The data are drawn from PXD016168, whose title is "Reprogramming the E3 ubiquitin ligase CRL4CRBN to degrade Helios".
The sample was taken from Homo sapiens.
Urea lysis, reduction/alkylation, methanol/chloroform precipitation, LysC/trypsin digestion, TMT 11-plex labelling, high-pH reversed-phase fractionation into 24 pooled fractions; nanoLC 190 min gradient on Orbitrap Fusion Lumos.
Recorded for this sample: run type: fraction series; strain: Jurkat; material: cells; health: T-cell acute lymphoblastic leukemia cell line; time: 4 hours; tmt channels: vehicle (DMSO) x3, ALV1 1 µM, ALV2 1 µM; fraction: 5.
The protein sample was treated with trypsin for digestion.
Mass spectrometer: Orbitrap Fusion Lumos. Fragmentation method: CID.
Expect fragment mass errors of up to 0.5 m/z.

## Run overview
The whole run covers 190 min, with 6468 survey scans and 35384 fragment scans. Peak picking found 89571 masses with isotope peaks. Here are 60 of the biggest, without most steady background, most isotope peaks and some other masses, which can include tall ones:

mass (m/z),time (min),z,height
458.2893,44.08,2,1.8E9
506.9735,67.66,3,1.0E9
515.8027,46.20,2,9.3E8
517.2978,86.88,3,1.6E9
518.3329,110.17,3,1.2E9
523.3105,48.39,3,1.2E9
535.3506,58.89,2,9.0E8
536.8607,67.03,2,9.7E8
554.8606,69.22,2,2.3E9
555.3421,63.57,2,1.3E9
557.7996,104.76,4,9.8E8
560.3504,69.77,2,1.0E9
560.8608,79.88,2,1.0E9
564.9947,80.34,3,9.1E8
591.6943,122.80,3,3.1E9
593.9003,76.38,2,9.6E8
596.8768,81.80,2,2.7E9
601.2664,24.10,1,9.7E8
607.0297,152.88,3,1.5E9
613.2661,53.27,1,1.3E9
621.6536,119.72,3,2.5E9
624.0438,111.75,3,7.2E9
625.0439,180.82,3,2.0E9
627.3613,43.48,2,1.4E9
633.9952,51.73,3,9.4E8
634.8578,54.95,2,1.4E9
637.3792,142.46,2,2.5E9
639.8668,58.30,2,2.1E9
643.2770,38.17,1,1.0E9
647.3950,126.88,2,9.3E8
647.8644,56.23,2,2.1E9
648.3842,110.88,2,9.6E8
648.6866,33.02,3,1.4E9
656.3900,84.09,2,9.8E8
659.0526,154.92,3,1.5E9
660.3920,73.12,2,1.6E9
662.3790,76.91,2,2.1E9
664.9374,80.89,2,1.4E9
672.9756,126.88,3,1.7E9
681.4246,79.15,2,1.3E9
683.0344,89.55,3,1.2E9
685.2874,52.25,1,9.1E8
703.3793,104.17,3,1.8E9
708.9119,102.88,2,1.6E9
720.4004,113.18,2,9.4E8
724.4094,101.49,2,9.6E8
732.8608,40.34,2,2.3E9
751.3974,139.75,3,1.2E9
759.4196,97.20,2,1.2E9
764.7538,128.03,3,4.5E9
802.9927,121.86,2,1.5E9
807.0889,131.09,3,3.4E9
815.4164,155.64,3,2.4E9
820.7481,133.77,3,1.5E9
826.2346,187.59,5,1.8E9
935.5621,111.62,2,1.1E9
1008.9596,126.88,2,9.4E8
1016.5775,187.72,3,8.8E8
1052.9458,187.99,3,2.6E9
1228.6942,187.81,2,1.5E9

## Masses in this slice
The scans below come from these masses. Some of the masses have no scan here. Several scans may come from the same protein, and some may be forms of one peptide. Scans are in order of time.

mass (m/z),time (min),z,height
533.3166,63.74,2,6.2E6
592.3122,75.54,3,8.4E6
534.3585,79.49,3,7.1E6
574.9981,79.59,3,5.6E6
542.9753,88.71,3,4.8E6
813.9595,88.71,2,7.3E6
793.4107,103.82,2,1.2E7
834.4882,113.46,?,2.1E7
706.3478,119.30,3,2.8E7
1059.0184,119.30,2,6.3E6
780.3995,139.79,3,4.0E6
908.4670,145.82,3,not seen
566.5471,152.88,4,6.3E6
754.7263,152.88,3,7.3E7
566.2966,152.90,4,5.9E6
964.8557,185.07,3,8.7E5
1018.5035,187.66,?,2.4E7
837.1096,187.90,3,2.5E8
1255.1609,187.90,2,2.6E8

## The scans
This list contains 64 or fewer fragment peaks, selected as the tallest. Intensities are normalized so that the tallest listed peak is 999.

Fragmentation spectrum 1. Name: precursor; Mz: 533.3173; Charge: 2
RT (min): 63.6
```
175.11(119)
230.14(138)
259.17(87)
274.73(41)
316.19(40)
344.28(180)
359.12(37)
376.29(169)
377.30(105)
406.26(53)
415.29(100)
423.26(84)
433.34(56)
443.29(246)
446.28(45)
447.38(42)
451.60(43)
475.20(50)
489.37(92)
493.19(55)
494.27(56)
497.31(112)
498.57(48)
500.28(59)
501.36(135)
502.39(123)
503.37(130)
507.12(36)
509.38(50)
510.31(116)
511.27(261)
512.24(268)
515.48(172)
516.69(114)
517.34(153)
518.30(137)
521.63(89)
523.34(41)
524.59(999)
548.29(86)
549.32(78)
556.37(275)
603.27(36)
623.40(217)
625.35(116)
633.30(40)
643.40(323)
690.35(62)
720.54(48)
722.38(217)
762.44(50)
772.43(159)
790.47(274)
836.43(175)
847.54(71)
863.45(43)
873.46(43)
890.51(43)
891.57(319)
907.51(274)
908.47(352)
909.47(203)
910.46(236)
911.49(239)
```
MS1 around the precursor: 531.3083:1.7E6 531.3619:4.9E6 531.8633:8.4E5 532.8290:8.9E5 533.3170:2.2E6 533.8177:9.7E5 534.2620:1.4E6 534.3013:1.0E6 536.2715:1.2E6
Ion assignments: y1 +R at 175.11; y3 +FT at 423.26; y4 +S at 510.31; y5 +L at 623.40; y6 +V at 722.38; b1 +[TMT6plex]-N at 344.28; b2 +V at 443.29; b3 +L at 556.37; b4 +S at 643.40; b5 +F at 790.47; b6 +T at 891.57; y2-NH3 at 259.17; y3-NH3 at 406.26; y4-NH3 at 493.19; b4-H2O at 625.35; b5-H2O at 772.43; b6-H2O at 873.46; a1 at 316.19; a2 at 415.29; a5 at 762.44; parent-H2O²⁺ at 524.59
Peptide call: [TMT6plex]-NVLSFTR
Posterior probability: 0.99
Other candidates: none
Protein: 52 kDa repressor of the inhibitor of the protein kinase (THAP12, O43422)

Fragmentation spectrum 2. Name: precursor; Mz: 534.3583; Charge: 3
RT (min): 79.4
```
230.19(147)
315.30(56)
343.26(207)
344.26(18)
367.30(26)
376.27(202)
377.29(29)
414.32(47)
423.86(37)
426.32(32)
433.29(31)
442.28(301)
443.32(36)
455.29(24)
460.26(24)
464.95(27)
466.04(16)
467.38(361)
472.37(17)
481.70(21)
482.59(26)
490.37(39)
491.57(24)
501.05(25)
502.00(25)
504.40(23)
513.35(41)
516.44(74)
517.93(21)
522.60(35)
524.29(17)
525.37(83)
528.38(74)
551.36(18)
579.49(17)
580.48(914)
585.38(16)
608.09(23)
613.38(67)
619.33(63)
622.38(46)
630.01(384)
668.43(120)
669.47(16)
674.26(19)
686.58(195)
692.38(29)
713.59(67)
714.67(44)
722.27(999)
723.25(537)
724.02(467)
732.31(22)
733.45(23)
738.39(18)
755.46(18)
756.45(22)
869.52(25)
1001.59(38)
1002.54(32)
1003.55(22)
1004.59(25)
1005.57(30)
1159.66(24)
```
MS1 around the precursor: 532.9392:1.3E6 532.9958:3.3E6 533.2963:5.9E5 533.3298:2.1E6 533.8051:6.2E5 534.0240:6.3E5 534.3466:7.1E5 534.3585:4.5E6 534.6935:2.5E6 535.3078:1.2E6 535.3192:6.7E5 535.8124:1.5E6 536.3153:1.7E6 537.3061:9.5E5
Ion assignments: y1 +K[TMT6plex] at 376.27; y2 +K[TMT6plex] at 733.45; y2²⁺ at 367.30; y3²⁺ +L at 423.86; y4²⁺ +S at 467.38; y6 +PE at 1159.66; y6²⁺ at 580.48; y7²⁺ +V at 630.01; b1 +[TMT6plex]-L at 343.26; b2 +V at 442.28; b4 +PE at 668.43; b5 +S at 755.46; b7²⁺ +LK[TMT6plex] at 613.38; a1 at 315.30; y1 isotope at 377.29; b2 isotope at 443.32; b4 isotope at 669.47
Peptide call: [TMT6plex]-LVPESLK[TMT6plex]K[TMT6plex]
Posterior probability: 0.99
Other candidates: none
Protein: Spartin (SPART, Q8N0X7)

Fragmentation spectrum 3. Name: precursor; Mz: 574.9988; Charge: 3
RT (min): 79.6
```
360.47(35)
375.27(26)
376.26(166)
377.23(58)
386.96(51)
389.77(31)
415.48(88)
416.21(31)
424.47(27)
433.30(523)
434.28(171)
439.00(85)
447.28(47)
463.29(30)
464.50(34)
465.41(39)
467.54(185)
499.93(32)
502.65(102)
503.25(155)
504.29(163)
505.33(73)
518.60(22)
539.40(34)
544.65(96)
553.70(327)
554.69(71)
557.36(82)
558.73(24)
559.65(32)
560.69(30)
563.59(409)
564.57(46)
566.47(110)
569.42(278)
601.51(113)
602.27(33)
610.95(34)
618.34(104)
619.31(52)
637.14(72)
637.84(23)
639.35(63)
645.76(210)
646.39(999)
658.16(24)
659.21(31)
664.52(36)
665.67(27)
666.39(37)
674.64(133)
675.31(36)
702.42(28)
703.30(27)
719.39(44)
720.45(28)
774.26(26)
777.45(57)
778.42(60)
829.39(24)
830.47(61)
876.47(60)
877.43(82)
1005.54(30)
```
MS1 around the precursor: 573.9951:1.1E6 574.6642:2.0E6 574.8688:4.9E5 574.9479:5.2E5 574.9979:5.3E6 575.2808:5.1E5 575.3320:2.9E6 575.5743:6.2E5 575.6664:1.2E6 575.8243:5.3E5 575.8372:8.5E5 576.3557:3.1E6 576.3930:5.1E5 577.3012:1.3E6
Ion assignments: y1 +K[TMT6plex] at 376.26; y2 +G at 433.30; y3 +A at 504.29; y4 +N at 618.34; y5 +T at 719.39; b5 at 777.45; b6 +V at 876.47; b6²⁺ at 439.00; b7²⁺ +G at 467.54; b8²⁺ +A at 503.25; b9²⁺ +T at 553.70; b11²⁺ +NA at 645.76; b12²⁺ +G at 674.64; b10-H2O²⁺ or y4-NH3 at 601.51; y1 isotope at 377.23; y2 isotope at 434.28; y3 isotope at 505.33; y4 isotope at 619.31
Peptide call: [TMT6plex]-GDVYLVGATNAGK[TMT6plex]
Posterior probability: 0.99
Other candidates: none
Protein: Nitric oxide-associated protein 1 (NOA1, Q8NC60)

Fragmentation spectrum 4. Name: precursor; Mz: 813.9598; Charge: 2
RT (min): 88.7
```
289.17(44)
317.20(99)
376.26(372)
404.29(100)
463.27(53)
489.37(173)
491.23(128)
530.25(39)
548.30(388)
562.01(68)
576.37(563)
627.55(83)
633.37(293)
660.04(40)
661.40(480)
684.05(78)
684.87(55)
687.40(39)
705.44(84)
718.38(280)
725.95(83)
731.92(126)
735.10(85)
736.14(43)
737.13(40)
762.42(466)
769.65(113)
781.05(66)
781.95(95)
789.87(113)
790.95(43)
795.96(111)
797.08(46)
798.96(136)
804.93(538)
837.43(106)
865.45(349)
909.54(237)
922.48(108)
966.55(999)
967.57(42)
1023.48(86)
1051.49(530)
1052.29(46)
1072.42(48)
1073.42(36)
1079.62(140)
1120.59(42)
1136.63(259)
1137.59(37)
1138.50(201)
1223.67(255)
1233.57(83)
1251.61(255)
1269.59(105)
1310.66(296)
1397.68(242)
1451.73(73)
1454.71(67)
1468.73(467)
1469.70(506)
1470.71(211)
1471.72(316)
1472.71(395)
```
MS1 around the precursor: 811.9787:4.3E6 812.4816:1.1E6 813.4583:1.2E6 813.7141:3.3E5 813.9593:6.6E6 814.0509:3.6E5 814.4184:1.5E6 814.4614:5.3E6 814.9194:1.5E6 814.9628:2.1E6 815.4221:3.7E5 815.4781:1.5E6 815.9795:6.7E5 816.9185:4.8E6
Ion assignments: y2 +LK[TMT6plex] at 489.37; y3 +S at 576.37; y4 +E at 705.44; y5 +G at 762.42; y6 +F at 909.54; y7 +G at 966.55; y8 +I at 1079.62; y9 +G at 1136.63; y10 +S at 1223.67; y11 +S at 1310.66; b1 +[TMT6plex]-S at 317.20; b2 +S at 404.29; b3 +S at 491.23; b4 +G at 548.30; b5 +I at 661.40; b6 +G at 718.38; b7 +F at 865.45; b8 +G at 922.48; b9 +E at 1051.49; b10 +S at 1138.50; b11 +L at 1251.61; y4-H2O at 687.40; b4-H2O at 530.25; b10-H2O at 1120.59; b11-H2O at 1233.57; a1 at 289.17; a3 at 463.27; a5 at 633.37; a7 at 837.43; a9 at 1023.48; y1 or a2 at 376.26; parent-H2O²⁺ at 804.93; y7 isotope at 967.57; b9 isotope at 1052.29; y9 isotope at 1137.59
Peptide call: [TMT6plex]-SSSGIGFGESLK[TMT6plex]
Posterior probability: 0.99
Other candidates: none
Protein: Nuclear pore complex protein Nup153 (NUP153, P49790)

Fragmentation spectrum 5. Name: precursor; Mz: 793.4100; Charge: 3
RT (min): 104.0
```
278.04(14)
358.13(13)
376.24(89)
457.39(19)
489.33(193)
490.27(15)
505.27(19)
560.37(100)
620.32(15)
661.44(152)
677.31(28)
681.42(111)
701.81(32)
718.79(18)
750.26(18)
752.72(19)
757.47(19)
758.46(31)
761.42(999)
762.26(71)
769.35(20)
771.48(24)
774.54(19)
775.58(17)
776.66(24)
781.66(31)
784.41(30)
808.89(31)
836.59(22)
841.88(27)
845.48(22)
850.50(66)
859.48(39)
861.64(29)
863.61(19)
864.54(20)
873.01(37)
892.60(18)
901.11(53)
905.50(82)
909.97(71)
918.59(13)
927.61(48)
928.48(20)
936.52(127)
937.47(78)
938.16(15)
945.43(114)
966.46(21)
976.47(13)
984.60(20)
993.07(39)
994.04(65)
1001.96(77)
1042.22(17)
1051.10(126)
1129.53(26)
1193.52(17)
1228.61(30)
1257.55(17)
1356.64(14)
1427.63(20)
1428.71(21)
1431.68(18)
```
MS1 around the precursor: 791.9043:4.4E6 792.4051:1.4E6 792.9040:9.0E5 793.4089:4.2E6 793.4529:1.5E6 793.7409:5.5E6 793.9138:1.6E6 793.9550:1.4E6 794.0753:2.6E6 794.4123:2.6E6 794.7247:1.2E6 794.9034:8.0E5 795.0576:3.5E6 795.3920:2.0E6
Ion assignments: y1 +K[TMT6plex] at 376.24; y2 +I at 489.33; y3 +A at 560.37; y4 +T at 661.44; y6 +SI at 861.64; y11²⁺ at 701.81; y12²⁺ +L at 758.46; y13²⁺ +T at 808.89; y14²⁺ +Q at 873.01; y16²⁺ +LE at 994.04; y17²⁺ +N at 1051.10; b8 at 976.47; b15²⁺ at 859.48; b16²⁺ +T at 909.97; b17²⁺ +A at 945.43; b18²⁺ +I at 1001.96; b15-H2O²⁺ at 850.50; b17-H2O²⁺ at 936.52; b18-H2O²⁺ at 993.07; y2 isotope at 490.27
Peptide call: NYNLEQTLDDHSSSITAIK[TMT6plex]
Posterior probability: 0.99
Other candidates: none
Protein: WD repeat-containing protein 62 (WDR62, O43379)

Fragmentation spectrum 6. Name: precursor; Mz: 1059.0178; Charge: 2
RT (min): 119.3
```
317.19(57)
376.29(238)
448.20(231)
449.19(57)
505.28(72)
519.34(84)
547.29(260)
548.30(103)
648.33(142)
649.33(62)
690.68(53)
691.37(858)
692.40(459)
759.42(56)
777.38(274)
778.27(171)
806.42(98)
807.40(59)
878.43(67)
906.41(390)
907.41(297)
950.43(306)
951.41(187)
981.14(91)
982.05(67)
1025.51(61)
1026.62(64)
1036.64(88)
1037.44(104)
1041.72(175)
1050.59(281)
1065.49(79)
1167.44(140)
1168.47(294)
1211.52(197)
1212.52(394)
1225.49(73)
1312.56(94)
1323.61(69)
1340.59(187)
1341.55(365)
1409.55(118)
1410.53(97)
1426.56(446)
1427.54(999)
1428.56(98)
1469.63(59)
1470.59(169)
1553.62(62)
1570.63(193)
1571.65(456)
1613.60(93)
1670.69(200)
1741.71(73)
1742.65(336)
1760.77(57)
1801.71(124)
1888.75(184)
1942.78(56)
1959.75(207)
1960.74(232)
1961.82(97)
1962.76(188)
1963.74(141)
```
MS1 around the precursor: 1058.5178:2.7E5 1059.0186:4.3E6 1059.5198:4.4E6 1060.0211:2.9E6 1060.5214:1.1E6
Ion assignments: y1 +K[TMT6plex] at 376.29; y2 +E at 505.28; y3 +W at 691.37; y4 +D at 806.42; y6 +GS at 950.43; y8 +FN at 1211.52; y9 +E at 1340.59; y10 +E at 1469.63; y11 +T at 1570.63; b1 +[TMT6plex]-S at 317.19; b2 +M at 448.20; b3 +V at 547.29; b4 +T at 648.33; b5 +E at 777.38; b6 +E at 906.41; b8 +FN at 1167.44; b11 +GSD at 1426.56; b13 +WE at 1741.71; y9-NH3 at 1323.61; y11-NH3 at 1553.62; b5-H2O at 759.42; b11-NH3 at 1409.55; a3 at 519.34; a6 at 878.43; a7 at 1025.51; b2 isotope at 449.19; b3 isotope at 548.30; b4 isotope at 649.33; y3 isotope at 692.40; b5 isotope at 778.27; y4 isotope at 807.40; y6 isotope at 951.41; b11-NH3 isotope at 1410.53
Peptide call: [TMT6plex]-SMVTEEFNGSDWEK[TMT6plex]
Posterior probability: 0.99
Other candidates: none
Protein: Centromere protein V (CENPV, Q7Z7K6)

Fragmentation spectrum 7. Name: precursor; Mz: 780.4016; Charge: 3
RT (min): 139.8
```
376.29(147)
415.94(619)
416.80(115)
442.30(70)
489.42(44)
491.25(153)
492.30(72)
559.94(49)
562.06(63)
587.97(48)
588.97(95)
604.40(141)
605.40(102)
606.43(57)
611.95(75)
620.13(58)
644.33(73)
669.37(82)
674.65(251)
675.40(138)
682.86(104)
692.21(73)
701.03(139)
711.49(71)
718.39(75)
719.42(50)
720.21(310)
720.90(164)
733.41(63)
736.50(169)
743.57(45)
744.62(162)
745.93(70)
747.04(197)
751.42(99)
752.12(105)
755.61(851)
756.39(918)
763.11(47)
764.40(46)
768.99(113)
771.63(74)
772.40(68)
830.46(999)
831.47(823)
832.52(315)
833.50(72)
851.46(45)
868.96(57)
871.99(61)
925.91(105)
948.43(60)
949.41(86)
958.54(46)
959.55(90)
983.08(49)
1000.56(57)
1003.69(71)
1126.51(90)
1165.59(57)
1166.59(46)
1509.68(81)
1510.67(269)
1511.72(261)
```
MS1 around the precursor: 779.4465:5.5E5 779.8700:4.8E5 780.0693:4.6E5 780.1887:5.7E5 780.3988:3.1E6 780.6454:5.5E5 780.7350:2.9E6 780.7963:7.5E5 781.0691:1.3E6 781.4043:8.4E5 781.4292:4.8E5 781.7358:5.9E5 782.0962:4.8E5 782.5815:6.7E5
Ion assignments: y1 +K[TMT6plex] at 376.29; y2 +D at 491.25; y3 +L at 604.40; y4 +E at 733.41; y5 +P at 830.46; y5²⁺ at 415.94; y7 +GA at 958.54; y8²⁺ +C[Carbamidomethyl] at 559.94; y15²⁺ at 949.41; b2 +[TMT6plex]-VL at 442.30; b4 +YL at 718.39; b6 +DD at 948.43; b11²⁺ at 720.21; b12 +A at 1509.68; b12²⁺ at 755.61
Peptide call: [TMT6plex]-VLYLDDSEGC[Carbamidomethyl]GAPELDK[TMT6plex]
Posterior probability: 0.99
Other candidates: none
Protein: Protein Tob2 (TOB2, Q14106)

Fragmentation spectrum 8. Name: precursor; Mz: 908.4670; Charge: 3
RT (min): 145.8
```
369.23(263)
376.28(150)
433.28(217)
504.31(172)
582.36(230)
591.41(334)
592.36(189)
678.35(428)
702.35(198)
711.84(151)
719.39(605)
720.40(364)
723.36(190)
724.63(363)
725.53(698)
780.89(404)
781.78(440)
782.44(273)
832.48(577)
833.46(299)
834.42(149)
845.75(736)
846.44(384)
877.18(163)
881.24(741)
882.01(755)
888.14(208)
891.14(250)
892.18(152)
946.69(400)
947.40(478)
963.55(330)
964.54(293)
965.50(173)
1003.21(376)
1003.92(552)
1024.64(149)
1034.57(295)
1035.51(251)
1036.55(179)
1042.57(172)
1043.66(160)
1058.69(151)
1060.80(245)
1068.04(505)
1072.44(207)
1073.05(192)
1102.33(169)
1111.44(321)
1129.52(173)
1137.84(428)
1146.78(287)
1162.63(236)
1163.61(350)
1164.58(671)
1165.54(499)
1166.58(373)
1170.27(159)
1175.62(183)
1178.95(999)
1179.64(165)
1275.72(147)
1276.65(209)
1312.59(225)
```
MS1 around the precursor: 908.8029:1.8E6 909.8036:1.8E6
Ion assignments: y1 +K[TMT6plex] at 376.28; y2 +G at 433.28; y3 +A at 504.31; y4 +S at 591.41; y5 +Q at 719.39; y6 +I at 832.48; y7 +M at 963.55; y8 +A at 1034.57; y9 +Q at 1162.63; y10 +L at 1275.72; y12²⁺ +FH at 780.89; b4 at 723.36; b9 at 1164.58; b12²⁺ +FHL at 781.78; b13²⁺ +Q at 845.75; b15²⁺ +AM at 946.69; b16²⁺ +I at 1003.21; y5-NH3 at 702.35; b14²⁺ or y14²⁺ at 881.24; y5 isotope at 720.40; y6 isotope at 833.46; b9 isotope at 1165.54
Peptide call: [TMT6plex]-DTYNPAASDFHLQAMIQSAGK[TMT6plex]
Posterior probability: 0.99
Other candidates: none
Protein: Chromodomain-helicase-DNA-binding protein 9 (CHD9, Q3L8U1)

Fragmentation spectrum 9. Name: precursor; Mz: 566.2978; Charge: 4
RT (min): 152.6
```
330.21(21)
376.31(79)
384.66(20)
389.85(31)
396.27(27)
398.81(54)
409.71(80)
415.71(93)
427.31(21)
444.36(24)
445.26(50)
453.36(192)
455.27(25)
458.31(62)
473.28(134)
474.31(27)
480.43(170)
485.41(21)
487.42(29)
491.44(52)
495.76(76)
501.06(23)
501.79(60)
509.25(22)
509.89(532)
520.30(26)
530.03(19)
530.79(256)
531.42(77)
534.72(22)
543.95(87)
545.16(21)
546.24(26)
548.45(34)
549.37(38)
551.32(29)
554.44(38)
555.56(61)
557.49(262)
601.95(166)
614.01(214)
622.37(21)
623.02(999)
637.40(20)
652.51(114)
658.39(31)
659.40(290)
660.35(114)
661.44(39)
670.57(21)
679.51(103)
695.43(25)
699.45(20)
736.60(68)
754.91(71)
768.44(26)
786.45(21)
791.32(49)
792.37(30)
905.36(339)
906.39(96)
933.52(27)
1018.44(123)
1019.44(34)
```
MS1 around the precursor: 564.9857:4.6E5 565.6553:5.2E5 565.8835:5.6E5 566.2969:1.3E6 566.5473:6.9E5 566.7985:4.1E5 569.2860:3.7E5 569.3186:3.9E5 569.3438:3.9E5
Ion assignments: y1 +K[TMT6plex] at 376.31; y4 +PAD at 659.40; y6²⁺ +YH at 480.43; y7²⁺ +T at 530.79; y9²⁺ +LA at 623.02; y9³⁺ at 415.71; y10²⁺ +I at 679.51; y11²⁺ +N at 736.60; b4 at 791.32; b5 +N at 905.36; b6 +I at 1018.44; b6²⁺ at 509.89; b8²⁺ +LA at 601.95; b9²⁺ +T at 652.51; y2-H2O at 473.28; y9-H2O²⁺ at 614.01; y10³⁺ or b5²⁺ at 453.36; b7-H2O²⁺ or y8-H2O²⁺ at 557.49; b4 isotope at 792.37; b5 isotope at 906.39; b6 isotope at 1019.44
Peptide call: [TMT6plex]-WDEMNILATYHPADK[TMT6plex]
Posterior probability: 0.99
Other candidates: none
Protein: Protein phosphatase inhibitor 2 (PPP1R2, P41236)

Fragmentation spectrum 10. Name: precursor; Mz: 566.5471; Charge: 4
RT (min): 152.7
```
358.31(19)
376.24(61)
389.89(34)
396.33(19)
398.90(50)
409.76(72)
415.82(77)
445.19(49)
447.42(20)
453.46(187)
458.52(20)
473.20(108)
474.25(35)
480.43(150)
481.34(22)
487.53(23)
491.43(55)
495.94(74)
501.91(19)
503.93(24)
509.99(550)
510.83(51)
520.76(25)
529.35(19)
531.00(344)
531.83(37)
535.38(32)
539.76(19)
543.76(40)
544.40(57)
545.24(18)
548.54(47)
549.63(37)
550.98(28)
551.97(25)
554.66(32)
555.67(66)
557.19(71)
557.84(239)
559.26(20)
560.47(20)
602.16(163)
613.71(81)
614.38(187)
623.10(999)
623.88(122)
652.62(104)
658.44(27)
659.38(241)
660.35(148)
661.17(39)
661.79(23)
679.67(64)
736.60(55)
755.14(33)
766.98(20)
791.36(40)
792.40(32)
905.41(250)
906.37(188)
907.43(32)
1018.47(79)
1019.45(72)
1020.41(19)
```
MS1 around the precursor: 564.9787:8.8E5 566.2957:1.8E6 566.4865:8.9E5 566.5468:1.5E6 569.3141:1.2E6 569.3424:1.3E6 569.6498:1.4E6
Ion assignments: y1 +K[TMT6plex] at 376.24; y4 +PAD at 659.38; y6²⁺ +YH at 480.43; y7²⁺ +T at 531.00; y9²⁺ +LA at 623.10; y11²⁺ +NI at 736.60; b4 at 791.36; b5 +N at 905.41; b6 +I at 1018.47; b6²⁺ at 509.99; b8²⁺ +LA at 602.16; b9²⁺ +T at 652.62; y2-H2O at 473.20; y10³⁺ or b5²⁺ at 453.46
Peptide call: [TMT6plex]-WDEMNILATYHPADK[TMT6plex] isolated at M+1
Posterior probability: 0.99
Other candidates: none
Protein: Protein phosphatase inhibitor 2 (PPP1R2, P41236)

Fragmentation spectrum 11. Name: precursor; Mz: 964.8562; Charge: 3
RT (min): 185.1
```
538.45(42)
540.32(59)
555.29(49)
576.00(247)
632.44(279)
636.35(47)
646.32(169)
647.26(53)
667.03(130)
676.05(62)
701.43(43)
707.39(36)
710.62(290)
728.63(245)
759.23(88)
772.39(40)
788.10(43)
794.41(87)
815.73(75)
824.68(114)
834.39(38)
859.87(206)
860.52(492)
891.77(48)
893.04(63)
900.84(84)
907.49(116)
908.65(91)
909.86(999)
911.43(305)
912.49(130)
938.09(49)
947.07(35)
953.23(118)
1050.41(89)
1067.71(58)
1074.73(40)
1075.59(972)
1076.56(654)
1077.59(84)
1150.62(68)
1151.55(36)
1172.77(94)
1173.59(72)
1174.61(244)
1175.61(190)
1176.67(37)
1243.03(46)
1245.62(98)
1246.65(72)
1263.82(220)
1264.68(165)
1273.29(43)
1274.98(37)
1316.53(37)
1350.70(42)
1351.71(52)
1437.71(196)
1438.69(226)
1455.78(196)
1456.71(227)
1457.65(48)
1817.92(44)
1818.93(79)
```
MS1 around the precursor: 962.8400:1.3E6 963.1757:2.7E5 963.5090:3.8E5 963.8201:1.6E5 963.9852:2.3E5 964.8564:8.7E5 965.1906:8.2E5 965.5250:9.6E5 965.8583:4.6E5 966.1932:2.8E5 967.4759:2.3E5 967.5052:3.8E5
Ion assignments: y6 at 636.35; y7 +A at 707.39; y8 +S at 794.41; y9 +L at 907.49; y11 +PA at 1075.59; y11²⁺ at 538.45; y12 +V at 1174.61; y13 +A at 1245.62; y15 +PL at 1455.78; y15²⁺ at 728.63; y16²⁺ +S at 772.39; b4 at 646.32; b7 +PPA at 911.43; b10 +PAA at 1150.62; b10²⁺ at 576.00; b11²⁺ +L at 632.44; b12 +S at 1350.70; b13 +S at 1437.71; b15²⁺ +PL at 824.68; b16²⁺ +A at 859.87; b17 +V at 1817.92; b17²⁺ at 909.86; b20²⁺ +PAL at 1050.41; b23²⁺ +SAS at 1172.77; b25-H2O²⁺ or b11 at 1263.82; b4 isotope at 647.26; b7 isotope at 912.49; y11 isotope at 1076.56; b10 isotope at 1151.55; y12 isotope at 1175.61; y13 isotope at 1246.65
Peptide call: [TMT6plex]-EGETPPAPAALSSPLAVPALSASSLSSR
Posterior probability: 0.90
Other candidates: none
Protein: Zinc finger protein 692 (ZNF692, Q9BU19)

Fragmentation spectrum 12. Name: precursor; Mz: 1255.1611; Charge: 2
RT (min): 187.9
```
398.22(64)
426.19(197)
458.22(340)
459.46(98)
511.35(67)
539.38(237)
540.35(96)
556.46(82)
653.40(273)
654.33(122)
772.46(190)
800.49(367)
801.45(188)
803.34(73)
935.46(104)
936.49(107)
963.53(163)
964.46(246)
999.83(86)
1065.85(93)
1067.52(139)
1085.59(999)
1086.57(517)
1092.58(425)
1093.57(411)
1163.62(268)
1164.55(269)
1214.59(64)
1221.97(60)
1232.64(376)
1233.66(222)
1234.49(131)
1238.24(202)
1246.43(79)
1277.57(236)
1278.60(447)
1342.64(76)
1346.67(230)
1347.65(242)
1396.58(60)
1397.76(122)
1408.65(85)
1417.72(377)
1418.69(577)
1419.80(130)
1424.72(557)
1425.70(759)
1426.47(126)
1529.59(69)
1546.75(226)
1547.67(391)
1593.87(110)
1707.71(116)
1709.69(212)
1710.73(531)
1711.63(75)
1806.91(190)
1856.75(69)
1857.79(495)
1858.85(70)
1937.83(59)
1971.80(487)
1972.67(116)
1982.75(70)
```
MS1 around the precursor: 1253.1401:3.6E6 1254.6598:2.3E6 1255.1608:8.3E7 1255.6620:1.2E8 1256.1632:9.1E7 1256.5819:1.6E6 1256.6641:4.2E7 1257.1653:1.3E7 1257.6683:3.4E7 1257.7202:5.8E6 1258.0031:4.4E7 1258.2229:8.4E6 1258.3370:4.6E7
Ion assignments: y4 at 458.22; y7 +VMD at 803.34; y10 +PAN at 1085.59; y11 +F at 1232.64; y12 +N at 1346.67; y13 +A at 1417.72; y14 +E at 1546.75; y15 +Y at 1709.69; y16 +F at 1856.75; b2 +[TMT6plex]-PV at 426.19; b3 +L at 539.38; b4 +N at 653.40; b5 +F at 800.49; b6 +Y at 963.53; b7 +E at 1092.58; b8 +A at 1163.62; b9 +N at 1277.57; b10 +F at 1424.72; y10-H2O at 1067.52; y11-H2O at 1214.59; y14-NH3 at 1529.59; a2 at 398.22; a3 at 511.35; a5 at 772.46; a6 at 935.46; parent-H2O²⁺ at 1246.43; b3 isotope at 540.35; b4 isotope at 654.33; b5 isotope at 801.45; y10 isotope at 1086.57; y11 isotope at 1233.66; y12 isotope at 1347.65
Peptide call: [TMT6plex]-PVLNFYEANFPANVMDVIAR
Posterior probability: 0.99
Other candidates: none
Protein: Probable ATP-dependent RNA helicase DDX5 (DDX5, P17844)

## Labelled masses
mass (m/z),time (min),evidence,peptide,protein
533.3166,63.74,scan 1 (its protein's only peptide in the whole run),[TMT6plex]-NVLSFTR,THAP12 (rests on one peptide)
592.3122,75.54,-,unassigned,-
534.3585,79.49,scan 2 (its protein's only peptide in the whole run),[TMT6plex]-LVPESLK[TMT6plex]K[TMT6plex],SPART (rests on one peptide)
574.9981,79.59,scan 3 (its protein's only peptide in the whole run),[TMT6plex]-GDVYLVGATNAGK[TMT6plex],NOA1 (rests on one peptide)
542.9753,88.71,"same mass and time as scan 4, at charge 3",[TMT6plex]-SSSGIGFGESLK[TMT6plex],NUP153
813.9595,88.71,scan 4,[TMT6plex]-SSSGIGFGESLK[TMT6plex],NUP153
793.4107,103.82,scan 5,NYNLEQTLDDHSSSITAIK[TMT6plex],WDR62
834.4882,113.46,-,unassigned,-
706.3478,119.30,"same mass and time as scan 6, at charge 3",[TMT6plex]-SMVTEEFNGSDWEK[TMT6plex],CENPV
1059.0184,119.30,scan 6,[TMT6plex]-SMVTEEFNGSDWEK[TMT6plex],CENPV
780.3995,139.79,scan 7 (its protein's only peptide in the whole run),[TMT6plex]-VLYLDDSEGC[Carbamidomethyl]GAPELDK[TMT6plex],TOB2 (rests on one peptide)
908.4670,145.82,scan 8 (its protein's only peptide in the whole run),[TMT6plex]-DTYNPAASDFHLQAMIQSAGK[TMT6plex],CHD9 (rests on one peptide)
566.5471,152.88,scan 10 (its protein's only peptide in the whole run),[TMT6plex]-WDEMNILATYHPADK[TMT6plex] isolated at M+1,PPP1R2 (rests on one peptide)
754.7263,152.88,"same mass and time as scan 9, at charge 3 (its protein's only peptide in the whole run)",[TMT6plex]-WDEMNILATYHPADK[TMT6plex],PPP1R2 (rests on one peptide)
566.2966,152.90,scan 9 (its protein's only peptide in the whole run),[TMT6plex]-WDEMNILATYHPADK[TMT6plex],PPP1R2 (rests on one peptide)
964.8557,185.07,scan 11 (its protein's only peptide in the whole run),[TMT6plex]-EGETPPAPAALSSPLAVPALSASSLSSR,ZNF692 (rests on one peptide)
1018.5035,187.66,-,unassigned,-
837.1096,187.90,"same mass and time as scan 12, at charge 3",[TMT6plex]-PVLNFYEANFPANVMDVIAR,DDX5
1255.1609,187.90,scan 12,[TMT6plex]-PVLNFYEANFPANVMDVIAR,DDX5